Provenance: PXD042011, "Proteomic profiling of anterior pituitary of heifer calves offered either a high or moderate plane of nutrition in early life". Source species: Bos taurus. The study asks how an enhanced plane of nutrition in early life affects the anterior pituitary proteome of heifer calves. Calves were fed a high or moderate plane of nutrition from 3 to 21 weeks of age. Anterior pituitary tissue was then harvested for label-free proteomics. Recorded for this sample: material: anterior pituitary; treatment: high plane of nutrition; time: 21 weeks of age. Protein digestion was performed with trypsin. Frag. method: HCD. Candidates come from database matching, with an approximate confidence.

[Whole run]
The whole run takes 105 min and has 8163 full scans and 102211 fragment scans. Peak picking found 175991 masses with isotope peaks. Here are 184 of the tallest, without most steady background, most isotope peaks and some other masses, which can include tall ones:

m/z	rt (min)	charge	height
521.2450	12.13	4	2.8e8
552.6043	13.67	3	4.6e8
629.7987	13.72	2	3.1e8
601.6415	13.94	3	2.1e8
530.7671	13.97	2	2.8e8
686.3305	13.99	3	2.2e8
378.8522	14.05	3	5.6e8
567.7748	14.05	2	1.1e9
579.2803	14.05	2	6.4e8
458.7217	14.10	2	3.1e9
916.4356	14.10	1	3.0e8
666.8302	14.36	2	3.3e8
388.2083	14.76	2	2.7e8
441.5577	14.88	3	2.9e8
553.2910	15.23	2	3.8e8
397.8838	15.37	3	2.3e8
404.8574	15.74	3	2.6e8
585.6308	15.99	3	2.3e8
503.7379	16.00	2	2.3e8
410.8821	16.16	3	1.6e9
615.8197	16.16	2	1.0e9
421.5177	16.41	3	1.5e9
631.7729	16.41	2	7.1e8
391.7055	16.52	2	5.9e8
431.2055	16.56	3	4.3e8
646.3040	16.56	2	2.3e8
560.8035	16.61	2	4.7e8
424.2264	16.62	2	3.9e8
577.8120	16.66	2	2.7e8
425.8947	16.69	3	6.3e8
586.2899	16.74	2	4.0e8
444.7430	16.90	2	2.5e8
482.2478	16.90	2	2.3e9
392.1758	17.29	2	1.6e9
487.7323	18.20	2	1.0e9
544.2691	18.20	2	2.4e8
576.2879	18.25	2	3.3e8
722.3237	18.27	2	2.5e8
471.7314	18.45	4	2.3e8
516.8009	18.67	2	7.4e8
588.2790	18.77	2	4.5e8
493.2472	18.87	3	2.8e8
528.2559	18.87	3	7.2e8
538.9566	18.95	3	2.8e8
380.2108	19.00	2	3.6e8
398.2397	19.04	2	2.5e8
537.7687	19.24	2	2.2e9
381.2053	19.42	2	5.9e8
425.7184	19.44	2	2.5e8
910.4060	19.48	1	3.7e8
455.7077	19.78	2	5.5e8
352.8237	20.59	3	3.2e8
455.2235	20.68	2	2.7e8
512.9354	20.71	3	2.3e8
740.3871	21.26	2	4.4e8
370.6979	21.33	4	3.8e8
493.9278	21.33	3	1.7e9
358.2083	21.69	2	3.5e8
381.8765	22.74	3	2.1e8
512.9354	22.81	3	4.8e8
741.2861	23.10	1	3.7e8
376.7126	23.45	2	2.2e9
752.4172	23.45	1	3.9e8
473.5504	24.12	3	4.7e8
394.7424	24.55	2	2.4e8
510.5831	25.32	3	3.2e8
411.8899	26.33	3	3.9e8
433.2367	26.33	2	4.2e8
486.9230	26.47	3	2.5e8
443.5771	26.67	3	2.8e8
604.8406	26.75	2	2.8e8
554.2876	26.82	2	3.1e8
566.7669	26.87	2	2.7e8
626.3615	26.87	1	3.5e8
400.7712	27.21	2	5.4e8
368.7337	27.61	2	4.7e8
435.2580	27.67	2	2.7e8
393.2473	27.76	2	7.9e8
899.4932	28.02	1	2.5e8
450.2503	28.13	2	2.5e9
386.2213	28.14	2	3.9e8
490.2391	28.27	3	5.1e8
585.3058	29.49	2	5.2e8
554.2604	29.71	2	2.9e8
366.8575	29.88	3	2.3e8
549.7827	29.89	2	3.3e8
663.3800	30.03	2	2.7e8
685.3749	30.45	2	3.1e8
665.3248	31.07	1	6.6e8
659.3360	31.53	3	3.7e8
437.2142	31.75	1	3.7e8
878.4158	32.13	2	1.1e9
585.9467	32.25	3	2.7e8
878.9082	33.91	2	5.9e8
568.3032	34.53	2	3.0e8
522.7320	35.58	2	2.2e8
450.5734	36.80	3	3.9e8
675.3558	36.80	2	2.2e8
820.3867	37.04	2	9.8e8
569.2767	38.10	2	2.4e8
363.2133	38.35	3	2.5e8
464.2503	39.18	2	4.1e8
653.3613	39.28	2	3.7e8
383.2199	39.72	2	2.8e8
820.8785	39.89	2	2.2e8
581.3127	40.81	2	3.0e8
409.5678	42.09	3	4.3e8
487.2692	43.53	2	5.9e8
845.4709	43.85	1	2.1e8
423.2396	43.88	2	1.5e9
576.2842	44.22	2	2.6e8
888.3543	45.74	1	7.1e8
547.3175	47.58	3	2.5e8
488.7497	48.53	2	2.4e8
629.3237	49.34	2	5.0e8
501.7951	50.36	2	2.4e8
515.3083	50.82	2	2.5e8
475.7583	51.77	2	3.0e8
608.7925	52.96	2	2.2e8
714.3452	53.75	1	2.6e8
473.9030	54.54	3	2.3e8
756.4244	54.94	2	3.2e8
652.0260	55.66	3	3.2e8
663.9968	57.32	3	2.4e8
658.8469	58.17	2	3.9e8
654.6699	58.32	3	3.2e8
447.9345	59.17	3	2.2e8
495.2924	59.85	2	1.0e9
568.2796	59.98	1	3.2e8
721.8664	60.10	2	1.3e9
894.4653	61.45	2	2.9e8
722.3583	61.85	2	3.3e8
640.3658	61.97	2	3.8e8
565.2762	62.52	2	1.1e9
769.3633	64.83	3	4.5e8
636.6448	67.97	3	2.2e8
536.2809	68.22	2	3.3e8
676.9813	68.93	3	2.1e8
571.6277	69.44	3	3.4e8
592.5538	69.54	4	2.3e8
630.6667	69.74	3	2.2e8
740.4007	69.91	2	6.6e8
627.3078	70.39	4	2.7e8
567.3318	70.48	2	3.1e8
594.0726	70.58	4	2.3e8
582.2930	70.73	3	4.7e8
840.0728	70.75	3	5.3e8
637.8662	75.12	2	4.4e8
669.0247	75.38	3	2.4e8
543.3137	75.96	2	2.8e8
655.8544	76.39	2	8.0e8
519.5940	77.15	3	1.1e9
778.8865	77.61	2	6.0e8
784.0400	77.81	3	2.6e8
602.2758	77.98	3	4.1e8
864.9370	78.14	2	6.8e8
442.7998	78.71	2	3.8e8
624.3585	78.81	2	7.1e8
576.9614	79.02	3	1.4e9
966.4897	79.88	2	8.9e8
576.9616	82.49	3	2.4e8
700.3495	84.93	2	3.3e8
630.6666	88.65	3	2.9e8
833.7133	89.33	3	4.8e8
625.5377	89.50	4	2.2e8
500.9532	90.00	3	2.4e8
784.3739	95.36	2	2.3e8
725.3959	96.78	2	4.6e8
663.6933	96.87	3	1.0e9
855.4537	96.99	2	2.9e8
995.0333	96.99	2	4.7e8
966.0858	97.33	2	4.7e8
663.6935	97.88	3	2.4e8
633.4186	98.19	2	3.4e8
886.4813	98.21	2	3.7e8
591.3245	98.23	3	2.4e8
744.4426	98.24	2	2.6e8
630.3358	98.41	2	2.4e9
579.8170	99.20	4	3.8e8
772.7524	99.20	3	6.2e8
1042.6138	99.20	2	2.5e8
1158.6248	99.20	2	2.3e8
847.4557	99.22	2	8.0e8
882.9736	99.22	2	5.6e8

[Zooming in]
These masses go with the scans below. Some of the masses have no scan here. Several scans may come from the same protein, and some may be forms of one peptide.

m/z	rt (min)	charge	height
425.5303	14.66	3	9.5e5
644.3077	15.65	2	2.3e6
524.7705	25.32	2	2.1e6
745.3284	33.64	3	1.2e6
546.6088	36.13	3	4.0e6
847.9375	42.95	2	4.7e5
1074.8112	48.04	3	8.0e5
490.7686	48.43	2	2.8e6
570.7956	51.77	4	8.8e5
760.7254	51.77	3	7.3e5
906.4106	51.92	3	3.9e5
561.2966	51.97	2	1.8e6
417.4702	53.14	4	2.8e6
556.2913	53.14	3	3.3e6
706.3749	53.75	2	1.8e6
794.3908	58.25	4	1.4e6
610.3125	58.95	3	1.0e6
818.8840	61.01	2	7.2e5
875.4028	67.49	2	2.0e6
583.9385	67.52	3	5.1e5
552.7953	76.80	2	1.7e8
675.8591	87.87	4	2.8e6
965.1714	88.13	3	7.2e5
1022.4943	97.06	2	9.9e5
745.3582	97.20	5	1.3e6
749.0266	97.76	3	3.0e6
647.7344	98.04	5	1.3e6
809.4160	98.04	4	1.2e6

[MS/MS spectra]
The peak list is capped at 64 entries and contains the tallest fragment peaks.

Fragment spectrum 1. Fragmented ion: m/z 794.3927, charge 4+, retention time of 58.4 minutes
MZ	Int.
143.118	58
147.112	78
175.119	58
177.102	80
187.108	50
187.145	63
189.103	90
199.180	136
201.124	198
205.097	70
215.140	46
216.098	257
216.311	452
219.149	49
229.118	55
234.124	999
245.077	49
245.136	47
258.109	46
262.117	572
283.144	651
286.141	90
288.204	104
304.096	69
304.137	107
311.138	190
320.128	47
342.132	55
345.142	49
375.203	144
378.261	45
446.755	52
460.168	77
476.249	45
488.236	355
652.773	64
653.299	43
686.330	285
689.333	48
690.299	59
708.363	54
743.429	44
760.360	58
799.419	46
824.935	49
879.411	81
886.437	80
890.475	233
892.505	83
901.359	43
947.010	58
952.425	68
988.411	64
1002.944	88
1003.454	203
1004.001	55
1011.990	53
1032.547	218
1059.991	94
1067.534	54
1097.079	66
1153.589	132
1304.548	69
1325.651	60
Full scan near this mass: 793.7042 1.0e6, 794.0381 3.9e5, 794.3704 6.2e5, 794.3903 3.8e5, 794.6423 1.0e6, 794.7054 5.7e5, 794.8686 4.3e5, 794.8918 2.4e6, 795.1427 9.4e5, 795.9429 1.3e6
Fragment matches: y1 +R 175.12; y2 +I 288.20; y7 892.51; y7(2+) 446.76; y13(2+) 743.43; y14(2+) +Y 824.94; y15(2+) +M 890.48; y16(2+) +I 947.01; y18(2+) +GN 1032.55; y20(2+) +NQ 1153.59; b2 +YF 311.14; a2 283.14; int SQE 345.14; int SQED 460.17
Peptide: YFSQEDVNQGNIMYRPPTAAPHLQEIR (0.90)
Protein: Fraser extracellular matrix complex subunit 1 (FRAS1, F1N740)

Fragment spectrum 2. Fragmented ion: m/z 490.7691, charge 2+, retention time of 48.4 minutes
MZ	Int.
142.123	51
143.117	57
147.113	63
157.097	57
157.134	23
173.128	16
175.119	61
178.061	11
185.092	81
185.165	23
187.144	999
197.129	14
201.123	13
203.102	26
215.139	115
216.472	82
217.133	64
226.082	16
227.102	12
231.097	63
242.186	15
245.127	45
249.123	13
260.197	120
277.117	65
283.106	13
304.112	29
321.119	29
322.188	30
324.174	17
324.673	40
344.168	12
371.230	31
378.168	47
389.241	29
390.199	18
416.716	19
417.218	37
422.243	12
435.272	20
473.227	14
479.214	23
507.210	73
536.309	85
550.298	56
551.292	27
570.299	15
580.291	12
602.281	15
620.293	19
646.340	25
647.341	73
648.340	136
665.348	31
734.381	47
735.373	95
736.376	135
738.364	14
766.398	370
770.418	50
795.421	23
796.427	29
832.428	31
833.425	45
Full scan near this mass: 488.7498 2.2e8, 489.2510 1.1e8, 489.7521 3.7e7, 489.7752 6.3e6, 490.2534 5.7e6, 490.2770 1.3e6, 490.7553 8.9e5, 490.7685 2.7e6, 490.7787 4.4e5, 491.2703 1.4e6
Fragment matches: y1 +K 147.11; y2 +L 260.20; y3 +E 389.24; y4 +F 536.31; y5 +E 665.35; y6 +T 766.40; b2 +TI 215.14; y2-H2O 242.19; y3-H2O 371.23; y5-H2O 647.34; y5-H2O(2+) 324.17; b2-H2O 197.13; a2 187.14; int TE-CO 203.10; int TE 231.10; int EF-CO 249.12; int EF 277.12; int TEF 378.17; int FEL 390.20; int TEFE 507.21
Peptide: TITEFELK (0.99)
Protein: Fraser extracellular matrix complex subunit 1 (FRAS1, F1N740)

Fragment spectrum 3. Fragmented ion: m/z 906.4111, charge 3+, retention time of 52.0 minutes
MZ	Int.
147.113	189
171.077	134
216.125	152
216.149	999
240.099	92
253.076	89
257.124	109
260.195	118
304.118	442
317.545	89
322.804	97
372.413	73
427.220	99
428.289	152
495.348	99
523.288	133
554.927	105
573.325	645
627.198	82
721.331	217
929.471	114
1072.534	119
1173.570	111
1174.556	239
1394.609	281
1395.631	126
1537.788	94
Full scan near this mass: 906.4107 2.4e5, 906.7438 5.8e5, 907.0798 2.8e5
Fragment matches: y1 +K 147.11; y2 +L 260.20; y5 +PSE 573.33; y12 1394.61; b6 721.33; int PSEL 427.22
Peptide: YRDSAQKDDMIFEDC[Carbamidomethyl]GNVPSELK (0.60); none of these (0.40)
Protein: Sodium/potassium-transporting ATPase subunit beta (ATP1B1, G3MWR4), if the peptide is right

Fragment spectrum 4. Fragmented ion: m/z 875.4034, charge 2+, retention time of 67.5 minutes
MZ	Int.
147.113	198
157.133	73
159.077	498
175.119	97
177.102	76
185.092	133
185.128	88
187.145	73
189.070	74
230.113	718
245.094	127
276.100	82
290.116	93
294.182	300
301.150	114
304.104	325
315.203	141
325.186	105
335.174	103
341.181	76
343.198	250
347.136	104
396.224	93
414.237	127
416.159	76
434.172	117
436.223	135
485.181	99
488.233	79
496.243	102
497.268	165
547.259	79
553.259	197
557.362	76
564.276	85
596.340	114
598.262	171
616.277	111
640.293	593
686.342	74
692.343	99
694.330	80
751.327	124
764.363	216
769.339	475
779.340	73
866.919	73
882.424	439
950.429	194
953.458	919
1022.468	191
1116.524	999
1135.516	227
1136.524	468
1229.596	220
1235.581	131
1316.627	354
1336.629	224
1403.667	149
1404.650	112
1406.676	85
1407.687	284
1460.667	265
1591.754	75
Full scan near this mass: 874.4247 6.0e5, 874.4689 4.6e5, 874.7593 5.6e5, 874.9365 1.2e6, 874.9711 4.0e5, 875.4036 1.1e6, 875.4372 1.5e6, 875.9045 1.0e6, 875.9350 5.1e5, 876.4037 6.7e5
Fragment matches: y1 +K 147.11; y2 +F 294.18; y4 +SD 496.24; y5 +G 553.26; y6 +S 640.29; y7 +E 769.34; y8 +L 882.42; y9 +A 953.46; y10 +Y 1116.52; y11 +L 1229.60; y12 +S 1316.63; y13 +S 1403.67; y14 +G 1460.67; y15 +M 1591.75; b2 +SA 159.08; b3 +M 290.12; b4 +G 347.14; b5 +S 434.17; y7-H2O 751.33; b5-H2O 416.16; b7-H2O 616.28; b8-H2O 779.34; int AL-CO 157.13; int AL 185.13; int MG 189.07; int MGS 276.10
Peptide: SAMGSSLYALESGSDFK (0.99)
Protein: Fraser extracellular matrix complex subunit 1 (FRAS1, F1N740)

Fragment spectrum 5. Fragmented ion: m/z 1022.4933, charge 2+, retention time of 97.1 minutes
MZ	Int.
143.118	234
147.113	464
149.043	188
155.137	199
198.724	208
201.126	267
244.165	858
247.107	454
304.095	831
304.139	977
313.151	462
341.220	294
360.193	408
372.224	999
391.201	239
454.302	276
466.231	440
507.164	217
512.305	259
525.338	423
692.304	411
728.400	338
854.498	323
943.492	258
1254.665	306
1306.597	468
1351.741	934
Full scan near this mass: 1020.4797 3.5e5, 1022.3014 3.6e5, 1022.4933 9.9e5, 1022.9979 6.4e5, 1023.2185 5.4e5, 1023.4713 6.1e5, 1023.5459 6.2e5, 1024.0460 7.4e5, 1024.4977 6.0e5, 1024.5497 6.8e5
Fragment matches: no ion series assigned
Peptide: no confident match
Several fragments fit a peptide of similar m/z: YTLPPGVDPTLVSSSLSPEGTLTVEAPLPK/3 at m/z 1022.55, with y1 147.11; y2 244.17; y4 454.30; y5 525.34; b7 728.40; y8 854.50; y13 1351.74

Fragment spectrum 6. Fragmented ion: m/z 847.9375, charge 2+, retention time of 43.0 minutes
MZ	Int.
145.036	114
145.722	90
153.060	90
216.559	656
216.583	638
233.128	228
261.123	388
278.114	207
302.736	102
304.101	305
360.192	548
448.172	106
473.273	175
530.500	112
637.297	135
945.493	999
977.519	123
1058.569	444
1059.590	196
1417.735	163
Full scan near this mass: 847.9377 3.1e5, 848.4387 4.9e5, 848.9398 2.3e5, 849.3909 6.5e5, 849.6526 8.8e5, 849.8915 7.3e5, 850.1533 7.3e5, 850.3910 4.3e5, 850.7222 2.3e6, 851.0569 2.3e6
Fragment matches: y8 945.49; y9 +L 1058.57; y12 +PYV 1417.74; b2 +YN 278.11; b5 +PYV 637.30; int PYV 360.19; int PYVL 473.27
Peptide: YNPYVLPVQC[Carbamidomethyl]TGKR (0.60); none of these (0.40)
Protein: Sodium/potassium-transporting ATPase subunit beta (ATP1B1, G3MWR4), if the peptide is right

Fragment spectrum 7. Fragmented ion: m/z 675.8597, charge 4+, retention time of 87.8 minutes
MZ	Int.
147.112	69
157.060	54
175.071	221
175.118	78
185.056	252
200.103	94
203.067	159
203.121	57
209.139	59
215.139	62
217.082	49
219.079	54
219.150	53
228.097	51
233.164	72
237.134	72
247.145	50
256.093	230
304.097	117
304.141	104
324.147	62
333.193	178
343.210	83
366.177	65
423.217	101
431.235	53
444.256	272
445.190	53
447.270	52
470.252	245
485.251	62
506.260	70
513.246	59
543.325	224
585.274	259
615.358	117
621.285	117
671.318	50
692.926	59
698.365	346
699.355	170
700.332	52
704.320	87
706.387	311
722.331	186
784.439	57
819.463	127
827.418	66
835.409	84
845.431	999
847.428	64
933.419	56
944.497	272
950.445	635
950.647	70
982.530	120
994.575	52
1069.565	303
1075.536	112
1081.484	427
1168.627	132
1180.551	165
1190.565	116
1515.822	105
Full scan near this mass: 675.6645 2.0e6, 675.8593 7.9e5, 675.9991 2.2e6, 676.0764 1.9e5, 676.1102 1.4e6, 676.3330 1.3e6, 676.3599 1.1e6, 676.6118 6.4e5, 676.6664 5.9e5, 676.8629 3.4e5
Fragment matches: y1 +R 175.12; y3 +AP 343.21; y4 +T 444.26; y5 +V 543.33; y6 +Y 706.39; y7 +I 819.46; y8 +Y 982.53; y9 +S 1069.57; y10 +V 1168.63; y13 +PLH 1515.82; b2 +DS 203.07; b13(2+) 698.37; b2-H2O 185.06; b3-H2O 256.09; a2 175.07; int HVPL 447.27
Peptide: DSAQSFLTVHVPLHVSYIYVTAPR (0.99)
Protein: Fraser extracellular matrix complex subunit 1 (FRAS1, F1N740)

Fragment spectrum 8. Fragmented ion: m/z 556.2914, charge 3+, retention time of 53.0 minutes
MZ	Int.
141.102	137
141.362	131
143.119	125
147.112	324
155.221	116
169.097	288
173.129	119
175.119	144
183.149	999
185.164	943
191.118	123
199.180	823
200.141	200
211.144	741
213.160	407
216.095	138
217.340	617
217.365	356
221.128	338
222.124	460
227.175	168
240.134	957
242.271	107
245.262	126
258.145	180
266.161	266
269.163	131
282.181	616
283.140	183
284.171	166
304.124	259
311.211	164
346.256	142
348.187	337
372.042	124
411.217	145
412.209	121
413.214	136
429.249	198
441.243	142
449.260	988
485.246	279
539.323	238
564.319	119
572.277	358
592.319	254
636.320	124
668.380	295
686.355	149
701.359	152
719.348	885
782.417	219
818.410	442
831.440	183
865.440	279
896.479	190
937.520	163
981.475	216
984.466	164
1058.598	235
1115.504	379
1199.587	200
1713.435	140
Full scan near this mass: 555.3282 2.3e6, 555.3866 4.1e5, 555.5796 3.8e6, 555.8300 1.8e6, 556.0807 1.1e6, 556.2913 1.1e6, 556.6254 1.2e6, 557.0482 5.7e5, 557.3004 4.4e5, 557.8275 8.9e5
Fragment matches: y1 +K 147.11; y3 +NS 348.19; y4 +H 485.25; y5 +S 572.28; y6 +F 719.35; y7 +V 818.41; y8 +Y 981.48; y10 +AF 1199.59; b2 +EK 258.15; b5 +PLA 539.32; b2-H2O 240.13; b3-H2O(2+) 169.10; b6-H2O 668.38; b7-H2O 831.44; int PLA 282.18; int PLAF 429.25
Peptide: EKPLAFYVFSHNSK (0.99)
Protein: Aldehyde dehydrogenase (ALDH3A2, A0A3Q1LV44)

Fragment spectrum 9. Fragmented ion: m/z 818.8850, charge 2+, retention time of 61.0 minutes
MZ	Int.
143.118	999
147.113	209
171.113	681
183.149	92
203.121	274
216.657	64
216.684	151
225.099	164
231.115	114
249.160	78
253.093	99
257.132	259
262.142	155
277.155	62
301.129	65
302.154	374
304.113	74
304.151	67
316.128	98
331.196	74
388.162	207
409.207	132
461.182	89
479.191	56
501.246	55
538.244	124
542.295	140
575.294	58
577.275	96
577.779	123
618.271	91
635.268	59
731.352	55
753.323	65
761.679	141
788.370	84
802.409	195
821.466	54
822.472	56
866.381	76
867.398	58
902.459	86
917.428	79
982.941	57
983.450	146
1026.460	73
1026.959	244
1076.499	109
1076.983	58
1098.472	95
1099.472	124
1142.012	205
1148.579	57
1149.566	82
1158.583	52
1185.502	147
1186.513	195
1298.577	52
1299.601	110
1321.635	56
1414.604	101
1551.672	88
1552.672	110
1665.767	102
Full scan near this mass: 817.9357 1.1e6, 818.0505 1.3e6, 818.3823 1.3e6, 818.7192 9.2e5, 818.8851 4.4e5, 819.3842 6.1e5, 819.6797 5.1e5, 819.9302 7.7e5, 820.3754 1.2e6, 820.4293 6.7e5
Fragment matches: y1 +K 147.11; y3 +PS 331.20; y5 +PN 542.30; y7 +PY 802.41; y8 +D 917.43; y10 +LQ 1158.58; y11 +Y 1321.64; b2 +EW 316.13; b3 +Y 479.19; b3-H2O 461.18
Peptide: EWYLQDPYPNPSK (0.90)
Protein: SIX homeobox 6 (SIX6, A0A3S5ZPG6)

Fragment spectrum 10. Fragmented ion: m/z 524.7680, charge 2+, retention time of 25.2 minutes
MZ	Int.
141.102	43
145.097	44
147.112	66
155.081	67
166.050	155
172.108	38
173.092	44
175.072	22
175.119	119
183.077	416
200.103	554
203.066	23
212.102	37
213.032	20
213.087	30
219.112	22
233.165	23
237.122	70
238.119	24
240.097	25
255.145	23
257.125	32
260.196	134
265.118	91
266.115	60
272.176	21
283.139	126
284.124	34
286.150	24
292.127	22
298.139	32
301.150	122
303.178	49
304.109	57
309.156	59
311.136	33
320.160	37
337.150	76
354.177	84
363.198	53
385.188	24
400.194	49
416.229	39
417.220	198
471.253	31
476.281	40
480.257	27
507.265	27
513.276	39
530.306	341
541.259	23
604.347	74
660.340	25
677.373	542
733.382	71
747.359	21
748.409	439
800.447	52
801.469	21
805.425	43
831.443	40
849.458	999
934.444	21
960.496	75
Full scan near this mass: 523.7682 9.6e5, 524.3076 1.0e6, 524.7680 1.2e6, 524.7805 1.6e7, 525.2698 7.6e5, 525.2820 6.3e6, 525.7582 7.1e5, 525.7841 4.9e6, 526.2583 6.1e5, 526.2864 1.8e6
Fragment matches: y1 +R 175.12; y3 +ST 363.20; y4 +I 476.28; y5 +Q 604.35; y6 +E 733.38; b2 +DS 203.07; b3-H2O 298.14; a2 175.07
Peptide: DSLEQISTR (0.90)
Protein: Fraser extracellular matrix complex subunit 1 (FRAS1, F1N740)
Probable second peptide in the scan: AQTAFLNQR/2 at m/z 524.78, with b2 200.10; b3 301.15; y2 303.18; y3 417.22; y4 530.31; y5 677.37; y6 748.41; y7 849.46

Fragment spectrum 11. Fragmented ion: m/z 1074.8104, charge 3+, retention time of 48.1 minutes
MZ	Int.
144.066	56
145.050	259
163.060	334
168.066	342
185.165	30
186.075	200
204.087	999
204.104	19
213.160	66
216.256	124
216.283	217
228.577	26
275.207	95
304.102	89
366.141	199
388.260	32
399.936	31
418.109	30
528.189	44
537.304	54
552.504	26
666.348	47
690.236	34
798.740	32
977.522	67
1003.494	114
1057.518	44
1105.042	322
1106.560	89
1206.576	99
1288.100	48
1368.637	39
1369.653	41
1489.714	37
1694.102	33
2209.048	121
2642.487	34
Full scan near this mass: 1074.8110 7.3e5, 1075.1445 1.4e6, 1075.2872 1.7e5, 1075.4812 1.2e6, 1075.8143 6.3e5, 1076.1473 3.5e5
Fragment matches: y2 +KK 275.21; y4 +FD 537.30; y5 +E 666.35; y8 +PTL 977.52; y9 +E 1106.56; b2 +VI 213.16; a2 185.17; HexNAc fragment oxonium 144.07; HexNAc-2H2O oxonium 168.07; HexNAc-H2O oxonium 186.08; HexNAc oxonium 204.09; HexHexNAc oxonium 366.14; Hex2HexNAc oxonium 528.19; Y0(2+) 1003.49; Y1(2+) 1105.04; Y2(2+) 1206.58; Y4(2+) 1368.64; Y1 2209.05
Peptide: VIIN[Glycan:HexNAc2Hex5]DTEDEPTLEFDKK (0.90)
Protein: Fraser extracellular matrix complex subunit 1 (FRAS1, F1N740)

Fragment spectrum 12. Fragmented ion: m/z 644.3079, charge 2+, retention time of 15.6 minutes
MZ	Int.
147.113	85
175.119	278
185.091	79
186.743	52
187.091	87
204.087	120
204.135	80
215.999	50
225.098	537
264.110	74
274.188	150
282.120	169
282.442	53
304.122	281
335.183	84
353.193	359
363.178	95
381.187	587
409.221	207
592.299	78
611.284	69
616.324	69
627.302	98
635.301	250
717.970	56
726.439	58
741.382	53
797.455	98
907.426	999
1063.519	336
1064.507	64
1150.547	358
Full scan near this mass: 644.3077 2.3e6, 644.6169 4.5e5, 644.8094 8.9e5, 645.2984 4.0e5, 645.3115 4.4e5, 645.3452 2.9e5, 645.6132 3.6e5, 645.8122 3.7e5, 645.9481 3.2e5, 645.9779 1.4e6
Fragment matches: y1 +R 175.12; y3 +SF 409.22; y5 +SD 611.28; y8 +PAQ 907.43; y10 +GV 1063.52; y11 +S 1150.55; b2 +HS 225.10; b3 +G 282.12; b4 +V 381.19; b3-H2O 264.11; b4-H2O 363.18; a4 353.19; p-H2O(2+) 635.30
Peptide: HSGVPAQSDSFR (0.99)
Protein: Fraser extracellular matrix complex subunit 1 (FRAS1, F1N740)

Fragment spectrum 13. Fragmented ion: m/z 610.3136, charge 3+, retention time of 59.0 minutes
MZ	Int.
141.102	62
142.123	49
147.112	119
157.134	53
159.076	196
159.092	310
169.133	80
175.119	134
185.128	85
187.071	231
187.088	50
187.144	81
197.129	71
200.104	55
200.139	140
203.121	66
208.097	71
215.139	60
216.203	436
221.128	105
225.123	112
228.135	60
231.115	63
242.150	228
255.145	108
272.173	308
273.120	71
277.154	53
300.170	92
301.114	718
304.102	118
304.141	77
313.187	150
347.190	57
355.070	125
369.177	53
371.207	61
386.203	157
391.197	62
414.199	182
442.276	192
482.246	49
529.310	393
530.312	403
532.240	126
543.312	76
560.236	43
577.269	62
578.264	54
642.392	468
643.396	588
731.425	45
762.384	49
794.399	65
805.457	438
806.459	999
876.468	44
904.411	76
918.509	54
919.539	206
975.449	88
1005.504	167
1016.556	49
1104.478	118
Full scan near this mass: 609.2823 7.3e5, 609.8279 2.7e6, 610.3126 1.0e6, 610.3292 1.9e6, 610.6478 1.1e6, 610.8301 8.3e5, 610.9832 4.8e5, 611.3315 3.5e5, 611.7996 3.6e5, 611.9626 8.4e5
Fragment matches: y1 +K 147.11; y3 +AE 347.19; y7 904.41; y8 +A 975.45; y9 +E 1104.48; y13(2+) 794.40; b2 +LQ 242.15; b3 +A 313.19; b2-NH3 225.12; imm W 159.09
Peptide: LQALWLEAHYQEAEK (0.90)
Protein: SIX homeobox 6 (SIX6, A0A3S5ZPG6)

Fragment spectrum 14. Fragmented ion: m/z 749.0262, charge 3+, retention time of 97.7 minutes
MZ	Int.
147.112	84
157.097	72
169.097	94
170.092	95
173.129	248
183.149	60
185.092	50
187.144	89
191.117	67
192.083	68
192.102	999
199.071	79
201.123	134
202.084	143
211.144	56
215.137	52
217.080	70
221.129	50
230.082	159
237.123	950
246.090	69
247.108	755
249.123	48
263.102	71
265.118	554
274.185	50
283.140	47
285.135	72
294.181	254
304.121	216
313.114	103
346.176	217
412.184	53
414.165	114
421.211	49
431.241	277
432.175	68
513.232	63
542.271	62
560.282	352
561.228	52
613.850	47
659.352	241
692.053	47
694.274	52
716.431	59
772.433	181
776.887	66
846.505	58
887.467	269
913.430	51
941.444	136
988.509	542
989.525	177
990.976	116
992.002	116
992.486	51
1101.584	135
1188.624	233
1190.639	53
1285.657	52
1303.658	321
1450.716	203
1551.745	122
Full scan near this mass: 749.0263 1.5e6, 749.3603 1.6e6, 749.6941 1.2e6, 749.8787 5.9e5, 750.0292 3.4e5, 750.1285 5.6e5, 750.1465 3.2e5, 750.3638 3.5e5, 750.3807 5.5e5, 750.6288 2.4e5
Fragment matches: y1 +K 147.11; y2 +F 294.18; y3 +H 431.24; y4 +E 560.28; y5 +V 659.35; y6 +L 772.43; y7 +D 887.47; y8 +T 988.51; y9 +L 1101.58; y10 +S 1188.62; y11 +D 1303.66; y12 +F 1450.72; y13 +T 1551.75; y17(2+) 941.44; y18(2+) +V 990.98; b2 +YT 265.12; b4 +VG 421.21; y4-H2O 542.27; y11-H2O 1285.66; b2-H2O 247.11; b3-H2O 346.18; a2 237.12; int VG 157.10; int TV-CO 173.13; int LT-CO 187.14; int SE-H2O 199.07; int TV 201.12; int LT 215.14; int SE 217.08; int TF-CO 221.13; int TF 249.12; int FD 263.10; int HF 285.14
Peptide: YTVGGSETFDSLTDLVEHFK (0.99)
Protein: Tyrosine-protein phosphatase non-receptor type (PTPN6, A0A3Q1M739)

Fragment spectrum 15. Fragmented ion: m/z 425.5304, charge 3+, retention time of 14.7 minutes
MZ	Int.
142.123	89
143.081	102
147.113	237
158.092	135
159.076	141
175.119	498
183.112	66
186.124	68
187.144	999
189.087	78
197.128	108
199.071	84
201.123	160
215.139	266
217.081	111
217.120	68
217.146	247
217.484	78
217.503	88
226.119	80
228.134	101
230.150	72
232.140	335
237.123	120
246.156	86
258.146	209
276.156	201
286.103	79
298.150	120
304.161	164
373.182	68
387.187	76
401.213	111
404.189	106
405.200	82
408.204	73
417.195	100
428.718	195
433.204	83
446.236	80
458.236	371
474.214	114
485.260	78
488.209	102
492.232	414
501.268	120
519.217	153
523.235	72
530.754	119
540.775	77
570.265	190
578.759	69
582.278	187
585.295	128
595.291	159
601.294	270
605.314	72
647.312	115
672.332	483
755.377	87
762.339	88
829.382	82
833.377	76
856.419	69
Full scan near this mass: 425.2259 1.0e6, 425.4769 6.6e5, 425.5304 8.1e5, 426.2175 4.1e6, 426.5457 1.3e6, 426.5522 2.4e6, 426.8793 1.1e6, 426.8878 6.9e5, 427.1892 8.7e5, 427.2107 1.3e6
Fragment matches: y1 +R 175.12; y2 +E 304.16; y3 +P 401.21; y4 +G 458.24; y5 +H 595.29; y5(2+) 298.15; y7 +SF 829.38; y9(2+) +DT 523.24; y1-NH3 158.09; y10-NH3(2+) 578.76
Peptide: TQDTSFHGPER (0.99)
Protein: MYB binding protein 1a (MYBBP1A, E1BKX3)
Probable second peptide in the scan: TIINADKDGDGR/3 at m/z 425.55, with b2 215.14; y2 232.14; y4 404.19; y5 519.22; y6 647.31; y7 762.34; y8 833.38

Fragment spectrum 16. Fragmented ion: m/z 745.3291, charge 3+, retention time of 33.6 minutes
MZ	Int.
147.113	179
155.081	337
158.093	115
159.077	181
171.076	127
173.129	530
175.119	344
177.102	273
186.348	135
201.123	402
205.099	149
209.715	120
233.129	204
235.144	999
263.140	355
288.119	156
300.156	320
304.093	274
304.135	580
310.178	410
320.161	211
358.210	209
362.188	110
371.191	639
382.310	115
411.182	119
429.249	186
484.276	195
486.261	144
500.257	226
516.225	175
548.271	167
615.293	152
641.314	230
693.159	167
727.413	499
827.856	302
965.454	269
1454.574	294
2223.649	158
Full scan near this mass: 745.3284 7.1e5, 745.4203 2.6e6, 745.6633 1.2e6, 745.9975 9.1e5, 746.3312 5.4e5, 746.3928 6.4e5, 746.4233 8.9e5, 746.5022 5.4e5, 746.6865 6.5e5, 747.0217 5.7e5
Fragment matches: y1 +K 147.11; y2 +Y 310.18; y5 +TTE 641.31; y12 1454.57; y14(2+) +TV 827.86; b2 +VY 263.14; b3 +G 320.16; a2 235.14
Peptide: VYGPYTVTNC[Carbamidomethyl]GEHDTTEYK (0.90)
Protein: Tyrosine-protein phosphatase non-receptor type (PTPN6, A0A3Q1M739)

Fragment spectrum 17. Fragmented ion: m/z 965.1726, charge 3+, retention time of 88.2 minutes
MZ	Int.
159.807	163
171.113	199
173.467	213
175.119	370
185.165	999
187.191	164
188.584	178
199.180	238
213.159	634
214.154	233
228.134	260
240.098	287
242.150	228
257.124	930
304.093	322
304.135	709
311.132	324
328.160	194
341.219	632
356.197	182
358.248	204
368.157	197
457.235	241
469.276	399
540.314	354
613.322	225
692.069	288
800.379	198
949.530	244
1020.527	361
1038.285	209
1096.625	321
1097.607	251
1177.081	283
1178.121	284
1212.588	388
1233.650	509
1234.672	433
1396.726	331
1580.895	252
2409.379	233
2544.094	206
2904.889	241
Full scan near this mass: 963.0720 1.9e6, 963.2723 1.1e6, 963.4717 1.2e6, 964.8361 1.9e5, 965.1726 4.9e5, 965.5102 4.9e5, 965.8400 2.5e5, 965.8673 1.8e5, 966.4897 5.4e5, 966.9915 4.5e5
Fragment matches: y1 +R 175.12; y8 949.53; y9 +F 1096.63; y10 +H 1233.65; y11 +Y 1396.73; y18(2+) 1020.53; y21(2+) +GQQ 1177.08; b2 +LV 213.16; b3 +Q 341.22; b4 +Q 469.28; b5 +A 540.31; a2 185.17; int QAG 257.12; int QQA 328.16
Peptide: LVQQAGQQADSSVALYHFNASLYLLR isolated at M+1 (0.90)
Protein: MYB binding protein 1a (MYBBP1A, E1BKX3)

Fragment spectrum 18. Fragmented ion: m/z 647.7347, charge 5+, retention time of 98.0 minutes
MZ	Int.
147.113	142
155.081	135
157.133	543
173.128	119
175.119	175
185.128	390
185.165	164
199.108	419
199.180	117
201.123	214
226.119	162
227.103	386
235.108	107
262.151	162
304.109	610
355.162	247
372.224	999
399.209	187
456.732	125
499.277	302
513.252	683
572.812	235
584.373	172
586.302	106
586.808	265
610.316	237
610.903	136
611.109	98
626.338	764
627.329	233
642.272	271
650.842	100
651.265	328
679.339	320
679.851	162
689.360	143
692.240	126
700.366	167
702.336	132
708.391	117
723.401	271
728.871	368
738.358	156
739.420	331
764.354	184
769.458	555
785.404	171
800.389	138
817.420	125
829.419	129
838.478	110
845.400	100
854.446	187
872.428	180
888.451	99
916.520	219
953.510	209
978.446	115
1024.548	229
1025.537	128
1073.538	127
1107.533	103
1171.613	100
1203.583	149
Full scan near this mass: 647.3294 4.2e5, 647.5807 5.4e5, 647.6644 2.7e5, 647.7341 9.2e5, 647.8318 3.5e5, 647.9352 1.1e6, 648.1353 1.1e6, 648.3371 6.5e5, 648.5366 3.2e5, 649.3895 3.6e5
Fragment matches: y1 +R 175.12; y2 +S 262.15; y3 +H 399.21; y4 +N 513.25; y5 +L 626.34; y6 +L 739.42; y7 +V 838.48; y8 +D 953.51; y9 +A 1024.55; y10 +F 1171.61; y17(3+) 700.37; b2 +LA 185.13; a2 157.13; int PEQ 355.16; int PEQTAD 642.27
Peptide: LAPEQTADGRPWTYHLVQFADVLLNHSR (0.90)
Protein: MYB binding protein 1a (MYBBP1A, E1BKX3)

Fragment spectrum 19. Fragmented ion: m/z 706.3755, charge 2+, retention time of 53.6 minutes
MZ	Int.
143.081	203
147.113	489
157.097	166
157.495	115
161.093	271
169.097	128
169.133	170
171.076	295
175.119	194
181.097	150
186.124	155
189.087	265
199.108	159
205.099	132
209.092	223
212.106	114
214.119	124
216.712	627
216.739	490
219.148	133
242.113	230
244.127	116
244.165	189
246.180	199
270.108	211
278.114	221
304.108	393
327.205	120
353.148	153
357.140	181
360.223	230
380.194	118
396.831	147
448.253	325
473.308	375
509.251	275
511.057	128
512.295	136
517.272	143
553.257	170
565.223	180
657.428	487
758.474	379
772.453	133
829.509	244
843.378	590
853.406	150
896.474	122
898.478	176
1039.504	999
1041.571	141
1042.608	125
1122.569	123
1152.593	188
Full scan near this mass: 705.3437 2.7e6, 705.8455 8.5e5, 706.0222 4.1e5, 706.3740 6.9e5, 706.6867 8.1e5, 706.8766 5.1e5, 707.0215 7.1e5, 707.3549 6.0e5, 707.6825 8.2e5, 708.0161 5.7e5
Fragment matches: y1 +K 147.11; y2 +V 246.18; y3 +N 360.22; y4 +L 473.31; y6 +AI 657.43; y7 +T 758.47; y8 +A 829.51; y10-H2O(2+) 512.30; b2-H2O 209.09; b4-H2O 353.15; b6-H2O 565.22; a2 199.11; int PSG 242.11; int ATA 244.13; int GPD 270.11; int SGPD 357.14
Peptide: EPSGPDATAILNVK (0.99)
Protein: Fraser extracellular matrix complex subunit 1 (FRAS1, F1N740)

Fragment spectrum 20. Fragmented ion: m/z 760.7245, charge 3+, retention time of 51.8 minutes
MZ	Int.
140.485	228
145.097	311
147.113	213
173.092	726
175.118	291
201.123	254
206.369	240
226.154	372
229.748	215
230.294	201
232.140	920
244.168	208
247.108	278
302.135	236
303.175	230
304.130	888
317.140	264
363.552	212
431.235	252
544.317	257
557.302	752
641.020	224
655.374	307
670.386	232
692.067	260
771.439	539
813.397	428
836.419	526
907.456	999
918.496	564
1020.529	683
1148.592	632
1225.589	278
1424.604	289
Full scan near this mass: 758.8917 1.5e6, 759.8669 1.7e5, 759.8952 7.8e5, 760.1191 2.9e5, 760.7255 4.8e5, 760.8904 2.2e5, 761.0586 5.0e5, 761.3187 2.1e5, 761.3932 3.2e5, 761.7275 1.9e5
Fragment matches: y1 +R 175.12; y2 +G 232.14; y5 +PLD 557.30; y6 +L 670.39; y7 +T 771.44; y8 +F 918.50; y14(2+) 813.40; b2 +KP 226.15; b6 655.37; b11 1225.59
Peptide: KPTSQIPESEQHFTLPLDGR (0.90)
Protein: MYB binding protein 1a (MYBBP1A, E1BKX3)
Probable second peptide in the scan: TAEAQLAYELQGAR/2 at m/z 760.89, with b2 173.09; b3 302.14; y3 303.18; y4 431.24; y5 544.32; y7 836.42; y8 907.46

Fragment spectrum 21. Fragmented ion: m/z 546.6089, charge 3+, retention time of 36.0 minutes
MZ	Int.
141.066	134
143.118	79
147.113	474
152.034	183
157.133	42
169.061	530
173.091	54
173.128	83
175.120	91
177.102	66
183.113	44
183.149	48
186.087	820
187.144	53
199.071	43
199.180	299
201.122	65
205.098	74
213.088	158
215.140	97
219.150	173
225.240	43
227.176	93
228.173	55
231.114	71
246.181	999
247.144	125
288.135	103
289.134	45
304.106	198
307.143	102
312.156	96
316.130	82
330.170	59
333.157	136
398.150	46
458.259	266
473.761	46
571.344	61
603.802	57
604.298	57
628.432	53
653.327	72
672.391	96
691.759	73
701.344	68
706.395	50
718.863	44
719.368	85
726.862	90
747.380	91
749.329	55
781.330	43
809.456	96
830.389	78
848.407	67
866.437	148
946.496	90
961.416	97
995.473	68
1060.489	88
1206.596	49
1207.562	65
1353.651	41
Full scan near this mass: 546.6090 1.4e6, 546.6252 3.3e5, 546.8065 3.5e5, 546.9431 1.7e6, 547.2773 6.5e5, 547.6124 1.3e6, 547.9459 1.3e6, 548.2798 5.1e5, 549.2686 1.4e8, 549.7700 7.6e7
Fragment matches: y1 +K 147.11; y2 +V 246.18; y4 +PD 458.26; y5 +L 571.34; y6 +T 672.39; y7 +H 809.46; y8 +H 946.50; y8(2+) 473.76; y10 +ME 1206.60; y10(2+) 603.80; y11(2+) +V 653.33; y12(2+) +F 726.86; b2 +GQ 186.09; b3 +F 333.16; y2-H2O 228.17; b2-NH3 169.06; b3-NH3 316.13; int TL-CO 187.14; int PD 213.09; int TL 215.14; int FV-CO 219.15; int VM 231.11; int FV 247.14; int PDV 312.16; int MEH 398.15
Peptide: GQFVMEHHTLPDVK (0.99)
Protein: Fraser extracellular matrix complex subunit 1 (FRAS1, F1N740)

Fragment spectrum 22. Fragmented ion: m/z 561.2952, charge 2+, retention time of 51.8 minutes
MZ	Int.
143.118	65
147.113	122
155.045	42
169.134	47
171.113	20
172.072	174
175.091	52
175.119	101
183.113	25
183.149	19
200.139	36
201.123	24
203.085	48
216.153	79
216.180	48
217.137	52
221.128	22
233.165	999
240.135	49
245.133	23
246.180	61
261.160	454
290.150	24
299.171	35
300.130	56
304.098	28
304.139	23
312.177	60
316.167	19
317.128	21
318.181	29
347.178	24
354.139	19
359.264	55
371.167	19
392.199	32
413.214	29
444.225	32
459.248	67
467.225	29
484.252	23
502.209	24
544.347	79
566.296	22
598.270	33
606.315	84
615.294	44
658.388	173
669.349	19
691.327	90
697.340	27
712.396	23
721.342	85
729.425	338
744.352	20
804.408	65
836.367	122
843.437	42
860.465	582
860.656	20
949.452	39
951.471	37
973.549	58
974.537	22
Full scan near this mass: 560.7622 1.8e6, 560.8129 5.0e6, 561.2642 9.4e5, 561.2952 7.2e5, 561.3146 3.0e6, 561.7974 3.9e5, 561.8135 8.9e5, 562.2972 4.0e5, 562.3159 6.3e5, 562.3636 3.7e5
Fragment matches: y1 +K 147.11; y2 +V 246.18; y6 691.33; y7 +L 804.41; y8 +F 951.47; b2 +GL 171.11; b3 +F 318.18; a2 143.12
Peptide: GLFLDENSVK (0.90)
Protein: Fraser extracellular matrix complex subunit 1 (FRAS1, F1N740)
Probable second peptide in the scan: GNLDDFFHR/2 at m/z 560.76, with b2 172.07; y1 175.12; y2 312.18; y3 459.25; y4 606.32; y5 721.34; y6 836.37; y7 949.45

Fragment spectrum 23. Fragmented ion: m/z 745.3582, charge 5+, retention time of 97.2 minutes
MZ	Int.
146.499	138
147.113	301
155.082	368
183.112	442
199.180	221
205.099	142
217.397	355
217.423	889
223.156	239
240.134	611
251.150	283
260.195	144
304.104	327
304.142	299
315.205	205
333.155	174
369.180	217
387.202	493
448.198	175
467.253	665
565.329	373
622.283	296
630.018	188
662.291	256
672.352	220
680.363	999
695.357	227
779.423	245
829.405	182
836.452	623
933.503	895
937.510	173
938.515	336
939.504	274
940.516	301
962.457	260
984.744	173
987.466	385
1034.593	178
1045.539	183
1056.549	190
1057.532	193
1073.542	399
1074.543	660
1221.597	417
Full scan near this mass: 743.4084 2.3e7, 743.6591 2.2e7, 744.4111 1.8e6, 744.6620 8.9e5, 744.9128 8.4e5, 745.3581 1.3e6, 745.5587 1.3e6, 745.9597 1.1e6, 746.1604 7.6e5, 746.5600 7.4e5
Fragment matches: y1 +K 147.11; y2 +L 260.20; y5 +GFT 565.33; y6 +D 680.36; y7 +V 779.42; y8 +G 836.45; y9 +P 933.50; y9(2+) 467.25; b3 +YFH 448.20; b5 +DV 662.29; b10(2+) 622.28; y12-NH3 1221.60
Peptide: YFHDVPFEAHFASELPDFHVVSSMPGVDGFTLK (0.90)
Protein: Fraser extracellular matrix complex subunit 1 (FRAS1, F1N740)

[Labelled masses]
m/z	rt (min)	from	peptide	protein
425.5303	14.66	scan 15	TQDTSFHGPER	MYBBP1A
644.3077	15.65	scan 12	HSGVPAQSDSFR	FRAS1
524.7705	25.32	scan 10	DSLEQISTR	FRAS1
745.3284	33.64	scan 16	VYGPYTVTNC[Carbamidomethyl]GEHDTTEYK	PTPN6
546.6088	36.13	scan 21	GQFVMEHHTLPDVK	FRAS1
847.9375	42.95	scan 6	YNPYVLPVQC[Carbamidomethyl]TGKR (uncertain)	ATP1B1, if the peptide is right
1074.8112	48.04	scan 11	VIIN[Glycan:HexNAc2Hex5]DTEDEPTLEFDKK	FRAS1
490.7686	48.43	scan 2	TITEFELK	FRAS1
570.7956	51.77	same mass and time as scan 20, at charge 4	KPTSQIPESEQHFTLPLDGR	MYBBP1A
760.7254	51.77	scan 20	KPTSQIPESEQHFTLPLDGR	MYBBP1A
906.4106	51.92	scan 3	YRDSAQKDDMIFEDC[Carbamidomethyl]GNVPSELK (uncertain)	ATP1B1, if the peptide is right
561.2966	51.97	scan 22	GLFLDENSVK	FRAS1
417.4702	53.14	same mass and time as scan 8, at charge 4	EKPLAFYVFSHNSK	ALDH3A2
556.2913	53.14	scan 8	EKPLAFYVFSHNSK	ALDH3A2
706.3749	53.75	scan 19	EPSGPDATAILNVK	FRAS1
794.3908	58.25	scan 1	YFSQEDVNQGNIMYRPPTAAPHLQEIR	FRAS1
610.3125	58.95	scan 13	LQALWLEAHYQEAEK	SIX6
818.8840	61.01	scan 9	EWYLQDPYPNPSK	SIX6
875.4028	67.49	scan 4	SAMGSSLYALESGSDFK	FRAS1
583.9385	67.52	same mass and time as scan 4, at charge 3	SAMGSSLYALESGSDFK	FRAS1
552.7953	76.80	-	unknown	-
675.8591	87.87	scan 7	DSAQSFLTVHVPLHVSYIYVTAPR	FRAS1
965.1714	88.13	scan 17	LVQQAGQQADSSVALYHFNASLYLLR isolated at M+1	MYBBP1A
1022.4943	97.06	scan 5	unknown	-
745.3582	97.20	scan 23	YFHDVPFEAHFASELPDFHVVSSMPGVDGFTLK	FRAS1
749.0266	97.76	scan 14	YTVGGSETFDSLTDLVEHFK	PTPN6
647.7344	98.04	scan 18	LAPEQTADGRPWTYHLVQFADVLLNHSR	MYBBP1A
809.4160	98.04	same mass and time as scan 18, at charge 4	LAPEQTADGRPWTYHLVQFADVLLNHSR	MYBBP1A

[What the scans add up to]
- Scans 1, 2, 4, 7, 10, 11, 12, 19, 21, 22 and 23: 11 peptides of Fraser extracellular matrix complex subunit 1 (FRAS1, F1N740). These scans cover residues 1422-1433, 1526-1552, 2131-2139, 2205-2214, 2327-2334, 2663-2679, 2714-2730, 3051-3064, 3464-3487, 3548-3561 and 3775-3807 of its 4010 residues.
- Scans 9 and 13: 2 peptides of SIX homeobox 6 (SIX6, A0A3S5ZPG6). These scans cover residues 87-101 and 145-157 of its 246 residues.
- Scans 14 and 16: 2 peptides of Tyrosine-protein phosphatase non-receptor type (PTPN6, A0A3Q1M739). These scans cover residues 183-202 and 380-398 of its 600 residues.
- Scans 15, 17, 18 and 20: 4 peptides of MYB binding protein 1a (MYBBP1A, E1BKX3). These scans cover residues 437-447, 493-512, 534-561 and 918-943 of its 1353 residues.